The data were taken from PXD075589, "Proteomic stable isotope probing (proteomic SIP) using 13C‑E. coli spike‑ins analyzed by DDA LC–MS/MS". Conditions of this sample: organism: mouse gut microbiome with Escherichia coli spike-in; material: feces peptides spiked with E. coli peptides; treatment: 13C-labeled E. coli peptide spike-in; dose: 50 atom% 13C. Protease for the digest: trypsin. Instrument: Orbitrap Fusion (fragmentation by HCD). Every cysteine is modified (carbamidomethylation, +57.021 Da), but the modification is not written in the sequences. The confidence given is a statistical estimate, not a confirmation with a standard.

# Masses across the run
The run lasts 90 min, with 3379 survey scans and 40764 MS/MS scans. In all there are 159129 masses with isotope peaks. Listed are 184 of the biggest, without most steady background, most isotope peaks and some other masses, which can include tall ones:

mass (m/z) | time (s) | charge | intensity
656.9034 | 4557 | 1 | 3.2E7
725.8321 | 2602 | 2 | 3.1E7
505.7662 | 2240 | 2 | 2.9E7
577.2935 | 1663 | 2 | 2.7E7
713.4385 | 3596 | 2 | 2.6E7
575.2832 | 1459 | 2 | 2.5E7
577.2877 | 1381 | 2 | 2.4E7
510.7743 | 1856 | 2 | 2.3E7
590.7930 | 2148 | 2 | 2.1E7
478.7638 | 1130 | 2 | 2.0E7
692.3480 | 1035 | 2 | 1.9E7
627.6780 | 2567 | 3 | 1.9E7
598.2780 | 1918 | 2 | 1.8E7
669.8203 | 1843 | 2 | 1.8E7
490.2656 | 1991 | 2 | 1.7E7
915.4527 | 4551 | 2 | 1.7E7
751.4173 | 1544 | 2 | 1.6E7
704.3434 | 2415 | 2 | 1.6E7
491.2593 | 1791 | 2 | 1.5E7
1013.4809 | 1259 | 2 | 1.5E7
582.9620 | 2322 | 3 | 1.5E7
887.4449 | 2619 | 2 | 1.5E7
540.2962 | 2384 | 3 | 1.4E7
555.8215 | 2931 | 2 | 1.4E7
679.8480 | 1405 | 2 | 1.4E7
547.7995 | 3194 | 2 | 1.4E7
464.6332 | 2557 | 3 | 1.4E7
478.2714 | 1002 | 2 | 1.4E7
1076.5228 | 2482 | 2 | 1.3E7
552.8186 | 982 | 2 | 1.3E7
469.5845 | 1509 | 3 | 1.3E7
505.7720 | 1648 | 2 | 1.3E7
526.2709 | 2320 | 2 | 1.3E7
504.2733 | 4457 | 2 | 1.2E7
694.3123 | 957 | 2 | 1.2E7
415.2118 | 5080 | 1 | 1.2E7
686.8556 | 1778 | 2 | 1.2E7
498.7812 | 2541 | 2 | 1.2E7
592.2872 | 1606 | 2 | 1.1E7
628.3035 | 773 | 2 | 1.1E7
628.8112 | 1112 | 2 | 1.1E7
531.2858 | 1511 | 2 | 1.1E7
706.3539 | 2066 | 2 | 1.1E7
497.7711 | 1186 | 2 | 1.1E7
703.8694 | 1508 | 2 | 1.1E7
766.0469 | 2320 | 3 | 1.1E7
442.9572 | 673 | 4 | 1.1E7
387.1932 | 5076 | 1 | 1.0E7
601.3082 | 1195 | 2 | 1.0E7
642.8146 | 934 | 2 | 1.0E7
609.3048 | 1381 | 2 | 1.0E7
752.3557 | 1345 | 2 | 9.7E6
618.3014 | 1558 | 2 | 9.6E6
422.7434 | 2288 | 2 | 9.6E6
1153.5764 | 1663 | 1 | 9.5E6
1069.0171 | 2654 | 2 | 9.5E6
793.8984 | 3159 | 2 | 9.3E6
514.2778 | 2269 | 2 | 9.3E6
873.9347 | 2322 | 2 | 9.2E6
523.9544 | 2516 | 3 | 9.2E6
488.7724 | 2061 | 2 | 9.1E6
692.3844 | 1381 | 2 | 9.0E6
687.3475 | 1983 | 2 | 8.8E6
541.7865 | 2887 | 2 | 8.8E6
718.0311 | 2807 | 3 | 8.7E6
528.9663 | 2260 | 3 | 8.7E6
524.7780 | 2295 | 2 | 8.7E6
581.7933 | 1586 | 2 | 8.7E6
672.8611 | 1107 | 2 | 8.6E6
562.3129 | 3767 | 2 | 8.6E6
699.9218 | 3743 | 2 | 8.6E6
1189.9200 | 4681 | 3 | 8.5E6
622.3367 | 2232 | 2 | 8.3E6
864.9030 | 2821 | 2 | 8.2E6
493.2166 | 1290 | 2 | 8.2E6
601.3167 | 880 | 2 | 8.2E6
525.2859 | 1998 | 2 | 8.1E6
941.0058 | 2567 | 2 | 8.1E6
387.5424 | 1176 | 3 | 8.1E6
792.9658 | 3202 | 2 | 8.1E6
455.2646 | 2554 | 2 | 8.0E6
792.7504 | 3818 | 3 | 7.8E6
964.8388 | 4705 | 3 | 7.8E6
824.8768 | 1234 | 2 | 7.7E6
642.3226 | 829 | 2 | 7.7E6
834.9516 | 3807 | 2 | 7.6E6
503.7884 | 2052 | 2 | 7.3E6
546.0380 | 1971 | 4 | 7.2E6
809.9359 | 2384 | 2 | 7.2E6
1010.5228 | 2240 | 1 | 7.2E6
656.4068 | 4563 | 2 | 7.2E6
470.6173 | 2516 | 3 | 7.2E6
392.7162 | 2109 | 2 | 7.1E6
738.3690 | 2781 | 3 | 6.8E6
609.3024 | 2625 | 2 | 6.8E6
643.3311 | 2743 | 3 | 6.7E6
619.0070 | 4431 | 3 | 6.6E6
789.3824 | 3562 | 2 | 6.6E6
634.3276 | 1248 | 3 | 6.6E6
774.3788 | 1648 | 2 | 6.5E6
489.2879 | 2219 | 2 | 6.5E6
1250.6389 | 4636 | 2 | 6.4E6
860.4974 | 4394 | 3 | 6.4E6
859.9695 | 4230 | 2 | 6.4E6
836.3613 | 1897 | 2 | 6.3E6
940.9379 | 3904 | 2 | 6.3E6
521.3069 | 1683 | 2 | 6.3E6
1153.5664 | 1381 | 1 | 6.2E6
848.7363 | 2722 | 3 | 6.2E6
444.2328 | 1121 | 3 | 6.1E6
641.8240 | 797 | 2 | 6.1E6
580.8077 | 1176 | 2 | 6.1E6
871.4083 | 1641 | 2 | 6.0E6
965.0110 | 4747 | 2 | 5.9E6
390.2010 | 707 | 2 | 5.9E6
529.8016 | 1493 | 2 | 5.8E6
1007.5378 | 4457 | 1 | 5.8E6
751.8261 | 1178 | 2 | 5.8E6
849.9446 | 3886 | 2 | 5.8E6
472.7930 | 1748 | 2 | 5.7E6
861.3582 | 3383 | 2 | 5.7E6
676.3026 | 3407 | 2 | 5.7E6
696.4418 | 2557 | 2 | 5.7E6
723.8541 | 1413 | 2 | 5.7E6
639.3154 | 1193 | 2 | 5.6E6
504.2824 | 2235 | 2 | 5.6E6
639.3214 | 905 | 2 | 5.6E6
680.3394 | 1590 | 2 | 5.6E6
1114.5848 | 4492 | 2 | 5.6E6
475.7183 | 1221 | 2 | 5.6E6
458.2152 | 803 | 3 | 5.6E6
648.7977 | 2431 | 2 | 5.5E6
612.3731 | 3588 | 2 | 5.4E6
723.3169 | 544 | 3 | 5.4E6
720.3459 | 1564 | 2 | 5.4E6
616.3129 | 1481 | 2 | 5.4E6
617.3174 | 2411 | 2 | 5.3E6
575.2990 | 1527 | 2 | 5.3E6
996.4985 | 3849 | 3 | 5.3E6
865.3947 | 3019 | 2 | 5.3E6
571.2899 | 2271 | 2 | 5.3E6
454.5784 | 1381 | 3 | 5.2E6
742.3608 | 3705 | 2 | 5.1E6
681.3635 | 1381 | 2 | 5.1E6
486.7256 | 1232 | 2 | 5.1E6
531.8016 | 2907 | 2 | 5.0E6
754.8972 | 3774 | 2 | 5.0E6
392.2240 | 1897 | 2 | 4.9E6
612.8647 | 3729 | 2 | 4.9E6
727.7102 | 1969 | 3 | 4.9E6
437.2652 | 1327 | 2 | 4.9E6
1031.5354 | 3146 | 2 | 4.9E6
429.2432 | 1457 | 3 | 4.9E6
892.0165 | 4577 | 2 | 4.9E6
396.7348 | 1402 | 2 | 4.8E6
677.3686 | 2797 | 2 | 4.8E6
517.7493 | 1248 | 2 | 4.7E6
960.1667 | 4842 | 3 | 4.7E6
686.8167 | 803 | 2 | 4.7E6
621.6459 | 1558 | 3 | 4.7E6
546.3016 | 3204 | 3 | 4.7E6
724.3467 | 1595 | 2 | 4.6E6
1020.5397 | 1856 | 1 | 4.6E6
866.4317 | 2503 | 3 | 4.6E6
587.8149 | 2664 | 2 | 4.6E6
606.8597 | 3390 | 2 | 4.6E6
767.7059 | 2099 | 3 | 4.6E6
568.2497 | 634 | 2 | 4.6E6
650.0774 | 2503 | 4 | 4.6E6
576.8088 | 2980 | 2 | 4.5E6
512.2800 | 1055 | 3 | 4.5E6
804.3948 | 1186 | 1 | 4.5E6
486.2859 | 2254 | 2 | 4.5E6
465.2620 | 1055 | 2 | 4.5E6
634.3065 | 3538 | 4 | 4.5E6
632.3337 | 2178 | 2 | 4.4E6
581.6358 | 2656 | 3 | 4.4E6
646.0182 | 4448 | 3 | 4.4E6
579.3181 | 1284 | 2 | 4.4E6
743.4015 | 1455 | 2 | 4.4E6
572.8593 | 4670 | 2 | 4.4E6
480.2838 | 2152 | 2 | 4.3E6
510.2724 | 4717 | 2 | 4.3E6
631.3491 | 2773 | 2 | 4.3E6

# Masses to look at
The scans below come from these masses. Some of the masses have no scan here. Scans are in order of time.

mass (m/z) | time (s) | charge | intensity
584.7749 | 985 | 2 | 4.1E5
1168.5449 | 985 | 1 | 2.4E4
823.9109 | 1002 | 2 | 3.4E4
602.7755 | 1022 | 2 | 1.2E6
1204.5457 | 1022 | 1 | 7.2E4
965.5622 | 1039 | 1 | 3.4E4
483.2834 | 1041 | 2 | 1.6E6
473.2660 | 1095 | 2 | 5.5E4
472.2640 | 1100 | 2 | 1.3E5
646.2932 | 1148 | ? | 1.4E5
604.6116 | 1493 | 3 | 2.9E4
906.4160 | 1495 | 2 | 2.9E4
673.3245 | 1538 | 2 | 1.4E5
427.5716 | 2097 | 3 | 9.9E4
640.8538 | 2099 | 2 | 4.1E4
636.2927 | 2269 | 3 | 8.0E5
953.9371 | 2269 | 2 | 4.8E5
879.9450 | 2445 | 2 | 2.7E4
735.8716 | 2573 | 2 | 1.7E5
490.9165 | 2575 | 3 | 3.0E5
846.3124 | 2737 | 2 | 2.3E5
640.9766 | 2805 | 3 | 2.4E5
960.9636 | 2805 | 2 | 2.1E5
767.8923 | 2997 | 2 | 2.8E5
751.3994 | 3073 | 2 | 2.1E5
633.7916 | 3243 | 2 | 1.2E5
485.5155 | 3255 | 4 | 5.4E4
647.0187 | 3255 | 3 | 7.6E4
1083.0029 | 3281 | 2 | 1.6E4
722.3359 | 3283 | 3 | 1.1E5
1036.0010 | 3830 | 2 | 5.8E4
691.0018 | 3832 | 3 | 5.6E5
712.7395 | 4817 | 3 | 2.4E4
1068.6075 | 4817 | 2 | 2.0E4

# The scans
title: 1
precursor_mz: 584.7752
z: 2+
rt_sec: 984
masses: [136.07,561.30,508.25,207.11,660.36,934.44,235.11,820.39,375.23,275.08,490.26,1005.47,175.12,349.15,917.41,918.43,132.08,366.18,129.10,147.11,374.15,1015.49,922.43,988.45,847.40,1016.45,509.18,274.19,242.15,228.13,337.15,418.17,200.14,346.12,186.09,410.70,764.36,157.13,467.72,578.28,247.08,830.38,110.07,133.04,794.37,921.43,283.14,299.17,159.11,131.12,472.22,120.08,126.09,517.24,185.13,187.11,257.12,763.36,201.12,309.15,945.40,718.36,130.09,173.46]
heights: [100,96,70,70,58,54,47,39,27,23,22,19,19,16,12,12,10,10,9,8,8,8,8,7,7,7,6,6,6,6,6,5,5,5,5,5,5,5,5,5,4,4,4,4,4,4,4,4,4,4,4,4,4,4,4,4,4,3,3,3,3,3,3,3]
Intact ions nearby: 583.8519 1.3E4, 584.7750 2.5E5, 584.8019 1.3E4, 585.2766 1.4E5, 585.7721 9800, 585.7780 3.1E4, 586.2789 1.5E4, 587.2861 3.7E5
Marked peaks:
  175.12 y(1) +R
  274.19 y(2) +V
  375.23 y(3) +T
  490.26 y(4) +D
  561.30 y(5) +A
  660.36 y(6) +V
  820.39 y(7) +C
  410.70 y(7)^2
  934.44 y(8) +N
  467.72 y(8)^2
  1005.47 y(9) +A
  235.11 b(2) +YA
  349.15 b(3) +N
  509.18 b(4) +C
  917.41 y(8)-NH3
  988.45 y(9)-NH3
  207.11 a(2)
  186.09 int(AN)
  201.12 int(TV)
  247.08 int(NC-CO)
  275.08 int(NC)
  346.12 int(ANC)
  374.15 int(NCV)
  133.04 immonium C(cam)
  136.07 immonium Y
Peptide candidates:
#1 YANCVADTVR (0.99)

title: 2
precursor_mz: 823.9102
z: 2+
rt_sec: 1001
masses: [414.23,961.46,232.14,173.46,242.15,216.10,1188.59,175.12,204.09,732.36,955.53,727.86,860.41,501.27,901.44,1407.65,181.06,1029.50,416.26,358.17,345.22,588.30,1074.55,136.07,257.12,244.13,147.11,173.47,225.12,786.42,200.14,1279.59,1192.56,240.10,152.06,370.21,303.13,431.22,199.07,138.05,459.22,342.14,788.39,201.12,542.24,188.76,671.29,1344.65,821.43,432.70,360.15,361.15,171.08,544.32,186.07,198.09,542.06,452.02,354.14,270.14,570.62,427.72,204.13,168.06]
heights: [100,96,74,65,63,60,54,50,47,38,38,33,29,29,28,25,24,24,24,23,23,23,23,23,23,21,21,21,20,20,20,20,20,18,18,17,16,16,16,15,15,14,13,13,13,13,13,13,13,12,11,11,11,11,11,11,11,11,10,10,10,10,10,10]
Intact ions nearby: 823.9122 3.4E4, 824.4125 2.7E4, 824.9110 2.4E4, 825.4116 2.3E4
Marked peaks:
  175.12 y(1) +R
  232.14 y(2) +G
  501.27 y(5) +PAT
  588.30 y(6) +S
  732.36 y(8) +GS
  860.41 y(9) +Q
  961.46 y(10) +T
  1074.55 y(11) +I
  1188.59 y(12) +N
  216.10 b(2) +SQ
  303.13 b(3) +S
  360.15 b(4) +G
  459.22 b(5) +V
  358.17 y(8)-NH3^2
  198.09 b(2)-H2O
  199.07 b(2)-NH3
  342.14 b(4)-H2O
  431.22 a(5)
  244.13 int(SGV)
  270.14 int(PAT)
Peptide candidates:
#1 SQSGVNITQGSSPATGR (0.99)

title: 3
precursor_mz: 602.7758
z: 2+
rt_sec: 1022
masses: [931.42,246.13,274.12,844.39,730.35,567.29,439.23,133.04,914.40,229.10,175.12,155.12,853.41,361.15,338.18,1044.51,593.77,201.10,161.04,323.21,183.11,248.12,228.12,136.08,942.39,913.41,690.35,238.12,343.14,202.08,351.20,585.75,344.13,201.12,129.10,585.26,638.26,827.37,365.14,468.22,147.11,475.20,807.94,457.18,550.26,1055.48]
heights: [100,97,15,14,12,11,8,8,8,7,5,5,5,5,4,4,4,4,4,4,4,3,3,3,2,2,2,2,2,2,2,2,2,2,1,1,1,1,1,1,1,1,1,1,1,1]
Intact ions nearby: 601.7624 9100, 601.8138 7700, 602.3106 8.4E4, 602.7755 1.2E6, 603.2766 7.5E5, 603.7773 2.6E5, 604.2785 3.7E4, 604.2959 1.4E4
Marked peaks:
  175.12 y(1) +R
  338.18 y(2) +Y
  439.23 y(3) +T
  567.29 y(4) +Q
  730.35 y(5) +Y
  844.39 y(6) +N
  931.42 y(7) +S
  1044.51 y(8) +L
  274.12 b(2) +CL
  361.15 b(3) +S
  475.20 b(4) +N
  638.26 b(5) +Y
  550.26 y(4)-NH3
  827.37 y(6)-NH3
  913.41 y(7)-H2O
  914.40 y(7)-NH3
  343.14 b(3)-H2O
  457.18 b(4)-H2O
  133.04 a(1)
  246.13 a(2)
  593.77 precursor-H2O^2
  183.11 int(LS-H2O)
  201.12 int(LS)
  202.08 int(SN)
  365.14 int(SNY)
  136.08 immonium Y
Peptide candidates:
#1 CLSNYQTYR (0.99)

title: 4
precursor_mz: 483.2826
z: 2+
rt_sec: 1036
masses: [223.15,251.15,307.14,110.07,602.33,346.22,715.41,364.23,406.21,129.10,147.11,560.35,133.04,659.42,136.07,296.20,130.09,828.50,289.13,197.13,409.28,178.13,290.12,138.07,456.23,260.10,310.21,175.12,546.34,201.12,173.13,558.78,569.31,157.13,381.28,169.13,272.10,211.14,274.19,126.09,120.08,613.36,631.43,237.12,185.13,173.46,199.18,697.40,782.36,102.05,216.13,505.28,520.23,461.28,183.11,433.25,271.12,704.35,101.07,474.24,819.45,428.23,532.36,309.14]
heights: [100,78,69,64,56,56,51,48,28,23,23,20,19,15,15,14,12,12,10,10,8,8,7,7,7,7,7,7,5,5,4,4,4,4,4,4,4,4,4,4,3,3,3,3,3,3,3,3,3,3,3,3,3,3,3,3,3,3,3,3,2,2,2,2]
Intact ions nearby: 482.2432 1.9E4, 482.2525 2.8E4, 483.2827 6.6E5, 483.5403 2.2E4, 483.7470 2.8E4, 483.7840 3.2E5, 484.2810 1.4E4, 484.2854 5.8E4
Marked peaks:
  147.11 y(1) +K
  307.14 y(2) +C
  406.21 y(3) +V
  505.28 y(4) +V
  602.33 y(5) +P
  715.41 y(6) +I
  828.50 y(7) +I
  251.15 b(2) +HI
  364.23 b(3) +I
  461.28 b(4) +P
  560.35 b(5) +V
  659.42 b(6) +V
  819.45 b(7) +C
  129.10 y(1)-H2O
  130.09 y(1)-NH3
  289.13 y(2)-H2O
  290.12 y(2)-NH3
  346.22 b(3)-H2O
  223.15 a(2)
  532.36 a(5)
  631.43 a(6)
  169.13 int(PV-CO)
  197.13 int(PV)
  211.14 int(IP)
  260.10 int(VC)
  296.20 int(PVV)
  310.21 int(IPV)
  409.28 int(IPVV)
  456.23 int(PVVC)
  110.07 immonium H
  133.04 immonium C(cam)
Peptide candidates:
#1 HIIPVVCK (0.99)

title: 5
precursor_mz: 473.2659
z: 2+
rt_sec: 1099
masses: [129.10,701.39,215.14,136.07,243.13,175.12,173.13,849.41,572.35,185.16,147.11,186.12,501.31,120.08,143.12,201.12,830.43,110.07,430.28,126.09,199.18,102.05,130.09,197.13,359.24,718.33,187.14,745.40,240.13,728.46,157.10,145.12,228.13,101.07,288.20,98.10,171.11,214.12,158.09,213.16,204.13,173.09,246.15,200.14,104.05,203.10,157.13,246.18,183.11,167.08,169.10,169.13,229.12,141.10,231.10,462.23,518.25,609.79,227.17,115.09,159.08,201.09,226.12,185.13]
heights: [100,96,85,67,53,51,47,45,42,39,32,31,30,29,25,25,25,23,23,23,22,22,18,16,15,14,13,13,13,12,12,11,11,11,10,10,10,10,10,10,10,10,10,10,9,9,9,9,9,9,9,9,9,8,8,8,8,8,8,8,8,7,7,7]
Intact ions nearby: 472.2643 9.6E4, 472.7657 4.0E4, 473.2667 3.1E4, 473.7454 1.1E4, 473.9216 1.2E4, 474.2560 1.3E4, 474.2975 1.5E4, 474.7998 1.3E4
Marked peaks:
  175.12 y(1) +R
  288.20 y(2) +L
  359.24 y(3) +A
  430.28 y(4) +A
  501.31 y(5) +A
  572.35 y(6) +A
  701.39 y(7) +E
  830.43 y(8) +E
  243.13 b(2) +LE
  158.09 y(1)-NH3
  215.14 a(2)
  214.12 int(AAA)
  102.05 immonium E
Peptide candidates:
#1 LEEAAAALR picked at isotope +2 (0.99)

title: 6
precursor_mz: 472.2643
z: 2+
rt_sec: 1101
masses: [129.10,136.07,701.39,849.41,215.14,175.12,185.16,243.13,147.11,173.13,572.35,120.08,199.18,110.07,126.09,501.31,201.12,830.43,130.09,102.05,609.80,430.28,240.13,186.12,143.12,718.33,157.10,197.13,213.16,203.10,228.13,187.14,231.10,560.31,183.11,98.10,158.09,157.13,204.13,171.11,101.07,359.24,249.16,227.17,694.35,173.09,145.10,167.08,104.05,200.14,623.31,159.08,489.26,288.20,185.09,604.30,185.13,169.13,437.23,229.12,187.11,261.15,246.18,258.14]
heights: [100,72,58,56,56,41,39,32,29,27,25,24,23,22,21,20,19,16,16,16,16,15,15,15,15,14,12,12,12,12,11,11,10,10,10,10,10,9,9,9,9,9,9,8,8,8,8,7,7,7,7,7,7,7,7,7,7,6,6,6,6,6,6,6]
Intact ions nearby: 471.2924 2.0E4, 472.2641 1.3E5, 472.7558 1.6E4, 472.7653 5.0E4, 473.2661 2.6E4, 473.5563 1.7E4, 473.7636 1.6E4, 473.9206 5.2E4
Marked peaks:
  175.12 y(1) +R
  288.20 y(2) +L
  359.24 y(3) +A
  430.28 y(4) +A
  501.31 y(5) +A
  572.35 y(6) +A
  701.39 y(7) +E
  830.43 y(8) +E
  243.13 b(2) +LE
  158.09 y(1)-NH3
  215.14 a(2)
  102.05 immonium E
Peptide candidates:
#1 LEEAAAALR (0.99)

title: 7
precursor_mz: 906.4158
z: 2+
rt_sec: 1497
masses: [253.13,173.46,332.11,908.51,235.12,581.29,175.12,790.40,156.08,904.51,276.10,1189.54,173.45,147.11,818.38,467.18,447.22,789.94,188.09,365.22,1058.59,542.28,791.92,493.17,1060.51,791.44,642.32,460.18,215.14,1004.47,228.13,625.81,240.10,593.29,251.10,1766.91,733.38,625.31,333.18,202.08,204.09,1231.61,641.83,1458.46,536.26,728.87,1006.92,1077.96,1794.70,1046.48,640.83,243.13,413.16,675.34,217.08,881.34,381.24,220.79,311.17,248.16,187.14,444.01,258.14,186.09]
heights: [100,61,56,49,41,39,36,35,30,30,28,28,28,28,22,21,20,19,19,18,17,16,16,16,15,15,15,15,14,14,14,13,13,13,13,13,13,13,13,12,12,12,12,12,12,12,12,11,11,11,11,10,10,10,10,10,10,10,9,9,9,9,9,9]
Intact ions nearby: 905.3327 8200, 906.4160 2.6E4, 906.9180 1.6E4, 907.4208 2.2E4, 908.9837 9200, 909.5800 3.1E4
Marked peaks:
  147.11 y(1) +K
  333.18 y(3) +GE
  447.22 y(4) +N
  818.38 y(7) +IEE
  1060.51 y(9) +EI
  1189.54 y(10) +E
  217.08 b(2) +SE
  332.11 b(3) +D
  881.34 b(7)
  258.14 y(2)-H2O
Peptide candidates:
#1 SEDYKEEIIEENGEK (0.99)

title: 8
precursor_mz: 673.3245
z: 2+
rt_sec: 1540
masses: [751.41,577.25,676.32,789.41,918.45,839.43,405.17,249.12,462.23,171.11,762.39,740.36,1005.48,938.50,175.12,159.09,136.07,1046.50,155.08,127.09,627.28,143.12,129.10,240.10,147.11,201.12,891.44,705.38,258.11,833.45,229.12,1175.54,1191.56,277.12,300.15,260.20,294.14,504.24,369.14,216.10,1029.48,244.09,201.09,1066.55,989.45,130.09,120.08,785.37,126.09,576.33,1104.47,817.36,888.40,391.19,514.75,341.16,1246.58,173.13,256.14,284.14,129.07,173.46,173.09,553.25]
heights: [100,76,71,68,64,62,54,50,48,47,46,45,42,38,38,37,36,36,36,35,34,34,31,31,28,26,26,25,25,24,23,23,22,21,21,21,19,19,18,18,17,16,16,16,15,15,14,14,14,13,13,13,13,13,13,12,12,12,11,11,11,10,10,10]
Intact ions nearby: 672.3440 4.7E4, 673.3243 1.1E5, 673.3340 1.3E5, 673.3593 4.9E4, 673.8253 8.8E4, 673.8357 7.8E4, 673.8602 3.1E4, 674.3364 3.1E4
Marked peaks:
  147.11 y(1) +K
  260.20 y(2) +L
  576.33 y(5) +STQ
  762.39 y(7) +GE
  891.44 y(8) +E
  1005.48 y(9) +N
  1191.56 y(10) +W
  155.08 b(2) +GP
  341.16 b(3) +W
  129.10 y(1)-H2O
  130.09 y(1)-NH3
  127.09 a(2)
  159.09 immonium W
Peptide candidates:
#1 GPWNEGESTQLK (0.99)

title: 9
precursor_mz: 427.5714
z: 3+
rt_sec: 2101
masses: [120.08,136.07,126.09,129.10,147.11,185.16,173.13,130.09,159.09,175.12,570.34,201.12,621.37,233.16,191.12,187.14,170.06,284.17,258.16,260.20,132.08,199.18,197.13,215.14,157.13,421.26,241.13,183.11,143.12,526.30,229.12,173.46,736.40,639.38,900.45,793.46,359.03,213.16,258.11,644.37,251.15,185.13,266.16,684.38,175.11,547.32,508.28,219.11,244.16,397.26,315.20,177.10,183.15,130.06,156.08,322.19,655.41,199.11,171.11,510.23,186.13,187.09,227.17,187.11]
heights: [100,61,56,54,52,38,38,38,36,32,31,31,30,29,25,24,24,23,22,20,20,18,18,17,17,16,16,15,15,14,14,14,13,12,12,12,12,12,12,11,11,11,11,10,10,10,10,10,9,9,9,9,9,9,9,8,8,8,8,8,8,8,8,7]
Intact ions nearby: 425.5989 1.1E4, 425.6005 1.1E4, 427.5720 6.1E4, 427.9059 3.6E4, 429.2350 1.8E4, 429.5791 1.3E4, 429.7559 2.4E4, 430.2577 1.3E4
Marked peaks:
  147.11 y(1) +K
  284.17 y(2) +H
  397.26 y(3) +I
  526.30 y(4) +E
  639.38 y(5) +L
  793.46 y(7) +GP
  129.10 y(1)-H2O
  130.09 y(1)-NH3
  266.16 y(2)-H2O
  508.28 y(4)-H2O
  621.37 y(5)-H2O
  258.16 a(2)
  159.09 immonium W
Peptide candidates:
#1 WVTTGPLEIHK (0.99)

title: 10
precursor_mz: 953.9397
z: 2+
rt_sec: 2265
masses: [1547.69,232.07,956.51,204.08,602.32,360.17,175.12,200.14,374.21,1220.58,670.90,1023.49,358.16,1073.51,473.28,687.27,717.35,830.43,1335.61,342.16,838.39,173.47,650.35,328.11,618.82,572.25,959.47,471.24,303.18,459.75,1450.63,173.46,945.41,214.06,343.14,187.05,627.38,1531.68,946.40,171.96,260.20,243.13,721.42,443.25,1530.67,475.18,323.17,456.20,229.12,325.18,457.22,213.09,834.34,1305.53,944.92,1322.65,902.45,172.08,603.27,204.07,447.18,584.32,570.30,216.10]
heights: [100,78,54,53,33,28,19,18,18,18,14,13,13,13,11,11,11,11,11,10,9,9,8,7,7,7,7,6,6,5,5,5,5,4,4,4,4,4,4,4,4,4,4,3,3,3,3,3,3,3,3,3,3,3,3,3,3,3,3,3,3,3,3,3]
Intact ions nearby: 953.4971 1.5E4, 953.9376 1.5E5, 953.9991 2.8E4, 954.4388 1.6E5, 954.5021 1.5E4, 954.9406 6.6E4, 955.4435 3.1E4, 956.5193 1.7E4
Marked peaks:
  175.12 y(1) +R
  303.18 y(2) +Q
  374.21 y(3) +A
  473.28 y(4) +V
  602.32 y(5) +E
  717.35 y(6) +D
  830.43 y(7) +L
  959.47 y(8) +E
  1073.51 y(9) +N
  1220.58 y(10) +F
  1335.61 y(11) +D
  1450.63 y(12) +D
  1547.69 y(13) +P
  838.39 y(14)^2 +K
  232.07 b(2) +CA
  360.17 b(3) +K
  457.22 b(4) +P
  572.25 b(5) +D
  687.27 b(6) +D
  834.34 b(7) +F
  1305.53 b(11)
  1530.67 y(13)-NH3
  214.06 b(2)-H2O
  342.16 b(3)-H2O
  343.14 b(3)-NH3
  204.08 a(2)
  944.92 precursor-H2O^2
  945.41 precursor-NH3^2
  200.14 int(AK)
  213.09 int(PD)
  229.12 int(LD)
  243.13 int(EL)
  328.11 int(PDD)
  358.16 int(ELD)
  456.20 int(KPDD)
  475.18 int(PDDF)
  1531.68 y(13)-NH3 M+1
Peptide candidates:
#1 CAKPDDFNELDEVAQR (0.99)

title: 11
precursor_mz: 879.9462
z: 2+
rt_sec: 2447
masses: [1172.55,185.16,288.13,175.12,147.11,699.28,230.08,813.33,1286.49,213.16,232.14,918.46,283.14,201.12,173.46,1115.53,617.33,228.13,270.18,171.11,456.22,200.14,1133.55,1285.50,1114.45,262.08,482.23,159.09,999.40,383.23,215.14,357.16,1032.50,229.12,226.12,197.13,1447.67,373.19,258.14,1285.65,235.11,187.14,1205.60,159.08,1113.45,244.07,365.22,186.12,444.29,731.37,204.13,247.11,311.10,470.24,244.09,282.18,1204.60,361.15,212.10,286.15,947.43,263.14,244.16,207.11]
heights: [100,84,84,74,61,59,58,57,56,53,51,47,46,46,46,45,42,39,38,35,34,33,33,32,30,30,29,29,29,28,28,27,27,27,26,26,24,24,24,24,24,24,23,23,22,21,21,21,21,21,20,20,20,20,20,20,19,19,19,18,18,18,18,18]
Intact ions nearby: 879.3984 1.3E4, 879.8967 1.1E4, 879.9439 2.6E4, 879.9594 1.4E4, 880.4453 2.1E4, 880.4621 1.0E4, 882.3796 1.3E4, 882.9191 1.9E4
Marked peaks:
  147.11 y(1) +K
  617.33 y(5)
  731.37 y(6) +N
  1115.53 y(10)
  1172.55 y(11) +G
  213.16 b(2) +IV
  373.19 b(3) +C
  456.22 b(4)-H2O
  185.16 a(2)
  226.12 int(GPA)
  361.15 int(VCT)
Peptide candidates:
#1 IVCTIGPASENPEMIK (0.99)

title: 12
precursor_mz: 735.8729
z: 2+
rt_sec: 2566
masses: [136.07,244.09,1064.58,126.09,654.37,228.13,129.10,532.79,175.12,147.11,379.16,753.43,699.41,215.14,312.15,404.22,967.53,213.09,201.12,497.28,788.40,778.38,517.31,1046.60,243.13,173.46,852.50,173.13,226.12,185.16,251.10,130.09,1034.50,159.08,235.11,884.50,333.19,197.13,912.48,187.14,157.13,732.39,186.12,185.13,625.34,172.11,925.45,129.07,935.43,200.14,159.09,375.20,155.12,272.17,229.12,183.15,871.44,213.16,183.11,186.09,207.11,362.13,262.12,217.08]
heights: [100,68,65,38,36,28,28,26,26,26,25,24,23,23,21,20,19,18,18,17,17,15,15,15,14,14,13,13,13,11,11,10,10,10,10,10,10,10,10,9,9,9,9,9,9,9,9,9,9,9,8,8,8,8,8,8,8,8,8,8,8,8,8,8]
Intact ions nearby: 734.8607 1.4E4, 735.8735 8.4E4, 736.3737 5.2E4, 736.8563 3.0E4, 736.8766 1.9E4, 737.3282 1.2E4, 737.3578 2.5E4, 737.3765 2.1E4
Marked peaks:
  175.12 y(1) +R
  333.19 y(3) +TG
  404.22 y(4) +A
  517.31 y(5) +L
  654.37 y(6) +H
  753.43 y(7) +V
  852.50 y(8) +V
  967.53 y(9) +D
  1064.58 y(10) +P
  532.79 y(10)^2
  129.07 b(2) +AG
  244.09 b(3) +D
  312.15 int(PDV)
  136.07 immonium Y
Peptide candidates:
#1 AGDYPDVVHLATGR (0.99)

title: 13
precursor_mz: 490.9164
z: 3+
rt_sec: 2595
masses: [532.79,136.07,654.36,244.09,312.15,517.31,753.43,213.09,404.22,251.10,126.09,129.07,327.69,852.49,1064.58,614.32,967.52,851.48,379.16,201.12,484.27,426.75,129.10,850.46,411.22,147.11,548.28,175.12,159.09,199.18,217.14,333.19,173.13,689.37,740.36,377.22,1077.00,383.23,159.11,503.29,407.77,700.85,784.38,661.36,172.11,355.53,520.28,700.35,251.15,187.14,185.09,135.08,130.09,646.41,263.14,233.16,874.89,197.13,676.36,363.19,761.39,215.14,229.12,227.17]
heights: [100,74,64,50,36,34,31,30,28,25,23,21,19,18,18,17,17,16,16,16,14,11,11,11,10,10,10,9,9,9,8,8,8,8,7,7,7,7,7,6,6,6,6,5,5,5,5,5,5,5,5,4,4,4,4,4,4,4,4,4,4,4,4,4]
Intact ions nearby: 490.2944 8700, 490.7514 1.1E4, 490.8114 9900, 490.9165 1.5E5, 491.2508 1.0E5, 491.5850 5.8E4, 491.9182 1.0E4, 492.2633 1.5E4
The same neutral mass as scan 12, in a different charge state and at about the same time. The peaks in common include scan 12's y(4), y(5), y(6), y(7), y(8), y(9), y(10) and y(10)^2.
Marked peaks:
  175.12 y(1) +R
  333.19 y(3) +TG
  404.22 y(4) +A
  517.31 y(5) +L
  654.36 y(6) +H
  327.69 y(6)^2
  753.43 y(7) +V
  377.22 y(7)^2
  852.49 y(8) +V
  426.75 y(8)^2
  967.52 y(9) +D
  484.27 y(9)^2
  1064.58 y(10) +P
  532.79 y(10)^2
  614.32 y(11)^2 +Y
  700.35 y(13)^2 +GD
  129.07 b(2) +AG
  244.09 b(3) +D
  185.09 int(PD-CO)
  213.09 int(PD)
  251.15 int(HL)
  312.15 int(PDV)
  411.22 int(PDVV)
  548.28 int(PDVVH)
  661.36 int(PDVVHL)
  136.07 immonium Y
  700.85 y(13)^2 M+1
Peptide candidates:
#1 AGDYPDVVHLATGR (0.99)

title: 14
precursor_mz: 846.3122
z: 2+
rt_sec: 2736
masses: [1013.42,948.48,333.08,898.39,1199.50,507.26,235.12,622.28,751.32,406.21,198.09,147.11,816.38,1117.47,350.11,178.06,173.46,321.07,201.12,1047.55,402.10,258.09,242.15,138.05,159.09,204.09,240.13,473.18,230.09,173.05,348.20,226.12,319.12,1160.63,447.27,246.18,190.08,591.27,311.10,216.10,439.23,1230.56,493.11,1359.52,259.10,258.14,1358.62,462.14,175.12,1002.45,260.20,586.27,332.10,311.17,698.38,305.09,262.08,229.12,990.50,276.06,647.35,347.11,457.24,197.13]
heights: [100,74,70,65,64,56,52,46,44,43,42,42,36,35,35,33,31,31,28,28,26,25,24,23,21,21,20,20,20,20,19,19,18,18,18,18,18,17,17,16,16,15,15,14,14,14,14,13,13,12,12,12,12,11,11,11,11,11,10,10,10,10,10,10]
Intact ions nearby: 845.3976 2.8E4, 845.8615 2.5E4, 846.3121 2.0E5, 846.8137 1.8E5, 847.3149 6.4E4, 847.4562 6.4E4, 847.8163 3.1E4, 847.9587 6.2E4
Marked peaks:
  147.11 y(1) +K
  246.18 y(2) +V
  406.21 y(3) +C
  507.26 y(4) +T
  622.28 y(5) +D
  751.32 y(6) +E
  898.39 y(7) +F
  1013.42 y(8) +D
  1199.50 y(9) +W
  1359.52 y(10) +C
  173.05 b(2) +GD
  333.08 b(3) +C
  493.11 b(4) +C
  305.09 a(3)
  462.14 int(CWD)
  159.09 immonium W
Peptide candidates:
#1 GDCCWDFEDTCVK (0.99)

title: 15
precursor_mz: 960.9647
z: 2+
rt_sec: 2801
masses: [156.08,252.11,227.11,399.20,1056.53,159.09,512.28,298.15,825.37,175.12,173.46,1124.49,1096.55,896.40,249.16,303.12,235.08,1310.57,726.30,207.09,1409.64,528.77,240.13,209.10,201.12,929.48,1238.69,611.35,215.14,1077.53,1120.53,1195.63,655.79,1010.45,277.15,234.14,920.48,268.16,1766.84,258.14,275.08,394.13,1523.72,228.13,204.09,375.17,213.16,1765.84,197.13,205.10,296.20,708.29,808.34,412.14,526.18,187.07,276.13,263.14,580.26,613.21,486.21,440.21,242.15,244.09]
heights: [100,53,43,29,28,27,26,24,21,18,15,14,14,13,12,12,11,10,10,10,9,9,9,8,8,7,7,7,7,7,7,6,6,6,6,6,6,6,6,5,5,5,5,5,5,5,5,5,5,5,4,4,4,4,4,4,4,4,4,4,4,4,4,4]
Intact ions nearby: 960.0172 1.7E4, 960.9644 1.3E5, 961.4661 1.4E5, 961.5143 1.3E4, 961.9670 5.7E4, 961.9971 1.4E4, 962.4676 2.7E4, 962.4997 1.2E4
Marked peaks:
  156.08 y(1) +H
  227.11 y(2) +A
  298.15 y(3) +A
  399.20 y(4) +T
  512.28 y(5) +L
  611.35 y(6) +V
  1096.55 y(10)
  1195.63 y(11) +V
  252.11 b(2) +HN
  412.14 b(3) +C
  526.18 b(5) +GG
  613.21 b(6) +S
  726.30 b(7) +L
  825.37 b(8) +V
  896.40 b(9) +A
  1010.45 b(10) +N
  1124.49 b(11) +N
  1310.57 b(12) +W
  655.79 b(12)^2
  1409.64 b(13) +V
  1765.84 b(17)
  209.10 y(2)-H2O
  235.08 b(2)-NH3
  394.13 b(3)-H2O
  708.29 b(7)-H2O
  808.34 b(8)-NH3
  197.13 int(LT-H2O)
  201.12 int(SL)
  213.16 int(LV)
  215.14 int(LT)
  240.13 int(GSL-H2O)
  258.14 int(GSL)
  275.08 int(NC)
  486.21 int(ANNW)
  159.09 immonium W
  1766.84 b(17) M+1
Peptide candidates:
#1 HNCGGSLVANNWVLTAAH (0.99)

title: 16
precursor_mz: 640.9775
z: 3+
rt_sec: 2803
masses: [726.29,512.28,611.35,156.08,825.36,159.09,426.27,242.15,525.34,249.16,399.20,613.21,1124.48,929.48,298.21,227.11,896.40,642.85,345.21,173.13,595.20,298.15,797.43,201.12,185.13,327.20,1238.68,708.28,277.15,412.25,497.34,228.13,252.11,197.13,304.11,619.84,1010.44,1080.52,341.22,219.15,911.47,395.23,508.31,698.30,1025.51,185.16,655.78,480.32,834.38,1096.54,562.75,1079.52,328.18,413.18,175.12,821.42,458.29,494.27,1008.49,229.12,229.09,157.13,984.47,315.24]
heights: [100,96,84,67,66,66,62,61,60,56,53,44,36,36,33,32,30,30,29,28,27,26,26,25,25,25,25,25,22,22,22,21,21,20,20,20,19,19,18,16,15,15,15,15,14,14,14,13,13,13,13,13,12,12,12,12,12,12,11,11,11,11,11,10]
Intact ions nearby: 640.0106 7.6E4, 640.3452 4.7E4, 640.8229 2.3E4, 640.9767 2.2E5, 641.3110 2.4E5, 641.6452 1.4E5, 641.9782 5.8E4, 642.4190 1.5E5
Same neutral mass as scan 15, in a different charge state and at about the same time. Shared peaks include scan 15's b(12)^2, y(1), y(2), y(3), y(4), y(5), y(6) and y(10).
Marked peaks:
  156.08 y(1) +H
  227.11 y(2) +A
  298.15 y(3) +A
  399.20 y(4) +T
  512.28 y(5) +L
  611.35 y(6) +V
  797.43 y(7) +W
  911.47 y(8) +N
  1025.51 y(9) +N
  1096.54 y(10) +A
  252.11 b(2) +HN
  613.21 b(6)
  726.29 b(7) +L
  825.36 b(8) +V
  413.18 b(8)^2
  896.40 b(9) +A
  1010.44 b(10) +N
  1124.48 b(11) +N
  562.75 b(11)^2
  655.78 b(12)^2 +W
  494.27 y(5)-H2O
  1008.49 y(9)-NH3
  1079.52 y(10)-NH3
  595.20 b(6)-H2O
  708.28 b(7)-H2O
  698.30 a(7)
  173.13 int(SL-CO)
  201.12 int(SL)
  229.09 int(NN)
  159.09 immonium W
Peptide candidates:
#1 HNCGGSLVANNWVLTAAH (0.99)

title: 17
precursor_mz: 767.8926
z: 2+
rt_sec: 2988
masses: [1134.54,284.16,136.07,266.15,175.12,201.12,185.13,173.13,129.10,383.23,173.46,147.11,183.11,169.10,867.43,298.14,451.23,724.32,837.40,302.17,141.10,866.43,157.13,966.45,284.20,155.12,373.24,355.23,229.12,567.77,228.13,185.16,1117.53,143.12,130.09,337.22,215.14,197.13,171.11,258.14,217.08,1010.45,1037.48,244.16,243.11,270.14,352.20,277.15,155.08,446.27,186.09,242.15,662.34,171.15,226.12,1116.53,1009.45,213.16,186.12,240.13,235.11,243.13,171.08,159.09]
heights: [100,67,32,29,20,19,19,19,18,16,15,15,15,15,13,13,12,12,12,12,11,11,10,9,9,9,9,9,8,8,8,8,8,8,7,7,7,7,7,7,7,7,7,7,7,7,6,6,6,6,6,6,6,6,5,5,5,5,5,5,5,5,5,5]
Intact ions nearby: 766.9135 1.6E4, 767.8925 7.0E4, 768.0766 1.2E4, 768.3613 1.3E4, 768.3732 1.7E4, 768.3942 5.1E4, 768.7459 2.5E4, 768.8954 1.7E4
Marked peaks:
  175.12 y(1) +R
  451.23 y(3) +FE
  724.32 y(6) +TGD
  837.40 y(7) +I
  966.45 y(8) +E
  1037.48 y(9) +A
  1134.54 y(10) +P
  567.77 y(10)^2
  201.12 b(2) +IS
  302.17 b(3) +T
  1116.53 y(10)-H2O
  183.11 b(2)-H2O
  284.16 b(3)-H2O
  383.23 b(4)-H2O
  173.13 a(2)
  141.10 int(PA-CO)
  169.10 int(PA)
  197.13 int(VP)
  215.14 int(IT)
  243.13 int(EI)
  298.14 int(PAE)
Peptide candidates:
#1 ISTVPAEITGDFER (0.99)

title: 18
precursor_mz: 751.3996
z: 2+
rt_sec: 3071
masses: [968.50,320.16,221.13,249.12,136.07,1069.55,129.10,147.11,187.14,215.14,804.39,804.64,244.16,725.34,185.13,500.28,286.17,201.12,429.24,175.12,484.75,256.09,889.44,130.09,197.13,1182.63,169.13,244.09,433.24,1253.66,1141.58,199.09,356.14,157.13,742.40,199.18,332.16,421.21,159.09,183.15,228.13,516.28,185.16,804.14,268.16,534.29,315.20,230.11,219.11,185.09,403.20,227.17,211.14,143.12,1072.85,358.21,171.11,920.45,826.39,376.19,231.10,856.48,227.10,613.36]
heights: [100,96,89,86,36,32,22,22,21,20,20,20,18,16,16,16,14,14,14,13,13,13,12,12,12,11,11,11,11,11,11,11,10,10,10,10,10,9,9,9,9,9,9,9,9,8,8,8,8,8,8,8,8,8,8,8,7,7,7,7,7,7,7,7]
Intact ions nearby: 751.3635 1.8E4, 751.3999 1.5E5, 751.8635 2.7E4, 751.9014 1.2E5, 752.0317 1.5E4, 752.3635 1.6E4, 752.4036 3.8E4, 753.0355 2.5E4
Marked peaks:
  147.11 y(1) +K
  244.16 y(2) +P
  315.20 y(3) +A
  429.24 y(4) +N
  500.28 y(5) +A
  613.36 y(6) +I
  742.40 y(7) +E
  968.50 y(9) +PE
  484.75 y(9)^2
  1069.55 y(10) +T
  1182.63 y(11) +L
  1253.66 y(12) +A
  249.12 b(2) +TF
  320.16 b(3) +A
  433.24 b(4) +L
  534.29 b(5) +T
  129.10 y(1)-H2O
  130.09 y(1)-NH3
  516.28 b(5)-H2O
  221.13 a(2)
  157.13 int(AL-CO)
  185.13 int(AL)
  187.14 int(LT-CO)
  197.13 int(LT-H2O)
  215.14 int(LT)
  219.11 int(FA)
  227.10 int(PE)
  268.16 int(ALT-H2O)
  286.17 int(ALT)
  356.14 int(PEE)
Peptide candidates:
#1 TFALTPEEIANAPK (0.99)

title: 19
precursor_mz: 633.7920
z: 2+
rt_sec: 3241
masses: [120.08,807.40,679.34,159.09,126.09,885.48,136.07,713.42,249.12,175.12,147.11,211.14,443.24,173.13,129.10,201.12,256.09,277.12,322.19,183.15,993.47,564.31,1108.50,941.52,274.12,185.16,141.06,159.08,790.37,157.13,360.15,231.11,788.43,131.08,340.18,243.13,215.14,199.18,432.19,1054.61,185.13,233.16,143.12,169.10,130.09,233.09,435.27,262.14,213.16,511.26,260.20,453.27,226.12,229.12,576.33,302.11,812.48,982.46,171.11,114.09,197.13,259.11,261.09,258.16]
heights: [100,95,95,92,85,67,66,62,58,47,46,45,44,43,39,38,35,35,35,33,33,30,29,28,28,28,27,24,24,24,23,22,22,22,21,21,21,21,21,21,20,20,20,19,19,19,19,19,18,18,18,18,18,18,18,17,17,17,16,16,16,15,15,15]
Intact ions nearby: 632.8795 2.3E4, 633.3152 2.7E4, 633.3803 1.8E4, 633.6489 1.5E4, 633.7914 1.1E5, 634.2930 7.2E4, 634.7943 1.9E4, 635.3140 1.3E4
Marked peaks:
  175.12 y(1) +R
  322.19 y(2) +F
  435.27 y(3) +I
  564.31 y(4) +E
  679.34 y(5) +D
  807.40 y(6) +Q
  993.47 y(7) +W
  1108.50 y(8) +D
  159.08 b(2) +GT
  790.37 y(6)-NH3
  141.06 b(2)-H2O
  256.09 b(3)-H2O
  131.08 a(2)
  120.08 immonium F
  159.09 immonium W
Peptide candidates:
#1 GTDWQDEIFR (0.50)
#2 GTDWQDELFR (0.50)
I/L variants: identical fragment masses.

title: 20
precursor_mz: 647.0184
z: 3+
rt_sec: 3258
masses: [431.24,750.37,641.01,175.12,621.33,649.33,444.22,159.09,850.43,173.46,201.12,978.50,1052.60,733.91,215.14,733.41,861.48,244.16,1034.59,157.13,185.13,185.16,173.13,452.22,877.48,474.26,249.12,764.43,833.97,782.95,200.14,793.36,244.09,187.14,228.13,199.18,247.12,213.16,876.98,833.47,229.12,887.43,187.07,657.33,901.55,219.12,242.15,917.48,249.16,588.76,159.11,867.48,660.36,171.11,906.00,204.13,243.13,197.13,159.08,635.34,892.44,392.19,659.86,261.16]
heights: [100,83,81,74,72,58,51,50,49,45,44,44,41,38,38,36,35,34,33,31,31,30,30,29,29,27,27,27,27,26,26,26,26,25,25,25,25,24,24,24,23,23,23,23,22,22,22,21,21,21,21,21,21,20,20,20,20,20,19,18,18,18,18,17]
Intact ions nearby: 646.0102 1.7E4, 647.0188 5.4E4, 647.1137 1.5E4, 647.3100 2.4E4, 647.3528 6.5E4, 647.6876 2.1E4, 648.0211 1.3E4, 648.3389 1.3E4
Marked peaks:
  175.12 y(1) +R
  474.26 y(4) +LAD
  621.33 y(5) +F
  750.37 y(6) +E
  887.43 y(7) +H
  444.22 y(7)^2
  733.41 y(12)^2
  782.95 y(13)^2 +V
  833.47 y(14)^2 +T
  876.98 y(15)^2 +S
  187.07 b(2) +EG
  1052.60 b(10)
  659.86 b(12)^2 +HE
  1034.59 b(10)-H2O
  159.08 a(2)
  641.01 precursor-H2O^3
  660.36 b(12)^2 M+1
  733.91 y(12)^2 M+1
  833.97 y(14)^2 M+1
  877.48 y(15)^2 M+1
Peptide candidates:
#1 EGSTVVRPLLHEFLADR (0.99)

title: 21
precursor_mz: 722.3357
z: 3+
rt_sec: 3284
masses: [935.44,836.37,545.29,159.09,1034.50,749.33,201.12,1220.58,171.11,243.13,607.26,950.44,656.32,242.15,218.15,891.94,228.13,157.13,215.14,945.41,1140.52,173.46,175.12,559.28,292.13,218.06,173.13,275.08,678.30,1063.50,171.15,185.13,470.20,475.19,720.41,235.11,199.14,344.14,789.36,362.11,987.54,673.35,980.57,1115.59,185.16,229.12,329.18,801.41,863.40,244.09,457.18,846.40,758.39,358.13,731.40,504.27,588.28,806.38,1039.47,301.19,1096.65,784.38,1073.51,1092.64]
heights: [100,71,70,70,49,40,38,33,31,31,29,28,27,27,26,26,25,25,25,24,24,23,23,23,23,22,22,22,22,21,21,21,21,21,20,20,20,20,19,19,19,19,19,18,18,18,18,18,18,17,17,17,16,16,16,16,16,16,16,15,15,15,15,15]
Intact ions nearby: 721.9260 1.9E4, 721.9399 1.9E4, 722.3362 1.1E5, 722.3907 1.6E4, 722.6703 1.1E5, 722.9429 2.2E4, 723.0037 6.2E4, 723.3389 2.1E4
Marked peaks:
  470.20 y(3) +CYK
  607.26 y(4) +H
  678.30 y(5) +A
  749.33 y(6) +A
  836.37 y(7) +S
  935.44 y(8) +V
  1034.50 y(9) +V
  1220.58 y(10) +W
  789.36 y(13)^2 +NDQ
  218.06 b(2) +CG
  275.08 b(3) +G
  362.11 b(4) +S
  475.19 b(5) +L
  588.28 b(6) +I
  945.41 b(9) +NDQ
  457.18 b(5)-H2O
  329.18 int(VSAA)
  358.13 int(NDQ)
  159.09 immonium W
Peptide candidates:
#1 CGGSLINDQWVVSAAHCYK (0.99)

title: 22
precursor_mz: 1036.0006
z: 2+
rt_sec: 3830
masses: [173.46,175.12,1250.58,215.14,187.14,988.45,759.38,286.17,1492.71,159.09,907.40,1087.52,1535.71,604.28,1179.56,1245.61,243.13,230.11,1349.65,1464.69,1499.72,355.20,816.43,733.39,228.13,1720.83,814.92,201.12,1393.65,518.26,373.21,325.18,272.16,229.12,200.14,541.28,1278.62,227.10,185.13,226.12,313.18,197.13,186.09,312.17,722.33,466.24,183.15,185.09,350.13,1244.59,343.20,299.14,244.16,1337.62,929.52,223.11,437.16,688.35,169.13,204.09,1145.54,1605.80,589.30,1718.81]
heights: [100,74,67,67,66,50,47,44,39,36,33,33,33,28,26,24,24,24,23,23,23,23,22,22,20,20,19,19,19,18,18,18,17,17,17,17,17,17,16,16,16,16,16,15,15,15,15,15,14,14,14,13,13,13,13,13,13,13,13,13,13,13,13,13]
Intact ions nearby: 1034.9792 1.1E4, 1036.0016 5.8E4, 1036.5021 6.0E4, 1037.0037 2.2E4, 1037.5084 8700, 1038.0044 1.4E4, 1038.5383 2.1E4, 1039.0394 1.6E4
Marked peaks:
  175.12 y(1) +R
  312.17 y(2) +H
  541.28 y(5) +GTA
  688.35 y(6) +F
  759.38 y(7) +A
  988.45 y(9) +ND
  1087.52 y(10) +V
  1250.58 y(11) +Y
  1349.65 y(12) +V
  1464.69 y(13) +D
  1535.71 y(14) +A
  215.14 b(2) +TL
  286.17 b(3) +A
  373.21 b(4) +S
  722.33 b(7) +YAD
  197.13 b(2)-H2O
  355.20 b(4)-H2O
  518.26 b(5)-H2O
  589.30 b(6)-H2O
  1179.56 b(11)-H2O
  187.14 a(2)
  185.13 int(LA)
  230.11 int(GTA)
  272.16 int(LAS)
  350.13 int(YAD)
  437.16 int(SYAD)
Peptide candidates:
#1 TLASYADVYVNDAFGTAHR (0.99)

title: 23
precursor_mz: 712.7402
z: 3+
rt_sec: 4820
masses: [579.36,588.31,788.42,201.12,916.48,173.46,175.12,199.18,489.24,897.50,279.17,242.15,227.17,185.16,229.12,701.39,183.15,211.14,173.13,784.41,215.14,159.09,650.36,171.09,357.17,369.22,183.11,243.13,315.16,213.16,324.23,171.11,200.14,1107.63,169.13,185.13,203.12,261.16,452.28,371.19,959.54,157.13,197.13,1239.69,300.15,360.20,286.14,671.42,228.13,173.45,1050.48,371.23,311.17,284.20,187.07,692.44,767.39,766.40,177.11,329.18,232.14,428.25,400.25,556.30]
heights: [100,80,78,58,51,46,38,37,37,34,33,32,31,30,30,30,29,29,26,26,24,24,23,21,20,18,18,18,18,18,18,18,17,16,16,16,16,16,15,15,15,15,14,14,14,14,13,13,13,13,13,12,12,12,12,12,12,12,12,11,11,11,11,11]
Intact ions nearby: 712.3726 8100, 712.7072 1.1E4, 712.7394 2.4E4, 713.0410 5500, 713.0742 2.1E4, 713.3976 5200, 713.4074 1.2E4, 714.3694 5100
Marked peaks:
  175.12 y(1) +R
  232.14 y(2) +G
  489.24 y(4) +QE
  588.31 y(5) +V
  701.39 y(6) +I
  788.42 y(7) +S
  916.48 y(8) +Q
  1239.69 y(11) +PLL
  201.12 b(2) +IS
  315.16 b(3) +N
  428.25 b(4) +I
  556.30 b(5) +Q
  784.41 b(7) +DI
  897.50 b(8) +L
  1107.63 b(10) +PL
  183.11 b(2)-H2O
  766.40 b(7)-H2O
  767.39 b(7)-NH3
  173.13 a(2)
  400.25 a(4)
  311.17 int(LQS-H2O)
  324.23 int(ILP)
  329.18 int(LQS)
  357.17 int(IQD)
  452.28 int(PLLQ)
Peptide candidates:
#1 ISNIQDILPLLQSIVQEGR (0.98)

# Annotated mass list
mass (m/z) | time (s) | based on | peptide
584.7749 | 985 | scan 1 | YANCVADTVR
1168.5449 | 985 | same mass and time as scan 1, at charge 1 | YANCVADTVR
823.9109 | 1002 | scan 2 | SQSGVNITQGSSPATGR
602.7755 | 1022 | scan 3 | CLSNYQTYR
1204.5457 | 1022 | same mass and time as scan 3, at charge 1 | CLSNYQTYR
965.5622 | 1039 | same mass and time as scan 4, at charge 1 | HIIPVVCK
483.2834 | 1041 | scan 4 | HIIPVVCK
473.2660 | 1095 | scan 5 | LEEAAAALR picked at isotope +2
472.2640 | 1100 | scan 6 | LEEAAAALR
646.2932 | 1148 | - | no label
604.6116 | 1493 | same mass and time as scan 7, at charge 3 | SEDYKEEIIEENGEK
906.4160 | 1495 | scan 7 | SEDYKEEIIEENGEK
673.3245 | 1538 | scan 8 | GPWNEGESTQLK
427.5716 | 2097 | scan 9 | WVTTGPLEIHK
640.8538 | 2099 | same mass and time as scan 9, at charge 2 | WVTTGPLEIHK
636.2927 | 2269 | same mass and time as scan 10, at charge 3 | CAKPDDFNELDEVAQR
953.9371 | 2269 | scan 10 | CAKPDDFNELDEVAQR
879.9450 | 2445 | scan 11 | IVCTIGPASENPEMIK
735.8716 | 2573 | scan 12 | AGDYPDVVHLATGR
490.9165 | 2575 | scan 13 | AGDYPDVVHLATGR
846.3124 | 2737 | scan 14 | GDCCWDFEDTCVK
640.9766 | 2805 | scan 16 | HNCGGSLVANNWVLTAAH
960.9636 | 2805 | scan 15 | HNCGGSLVANNWVLTAAH
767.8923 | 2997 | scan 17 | ISTVPAEITGDFER
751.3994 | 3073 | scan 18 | TFALTPEEIANAPK
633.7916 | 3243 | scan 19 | GTDWQDEIFR (I or L uncertain)
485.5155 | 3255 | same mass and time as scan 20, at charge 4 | EGSTVVRPLLHEFLADR
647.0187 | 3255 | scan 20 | EGSTVVRPLLHEFLADR
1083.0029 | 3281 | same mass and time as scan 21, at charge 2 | CGGSLINDQWVVSAAHCYK
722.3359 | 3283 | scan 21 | CGGSLINDQWVVSAAHCYK
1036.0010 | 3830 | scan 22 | TLASYADVYVNDAFGTAHR
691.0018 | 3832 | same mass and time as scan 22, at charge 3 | TLASYADVYVNDAFGTAHR
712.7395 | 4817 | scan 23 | ISNIQDILPLLQSIVQEGR
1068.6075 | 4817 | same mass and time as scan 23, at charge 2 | ISNIQDILPLLQSIVQEGR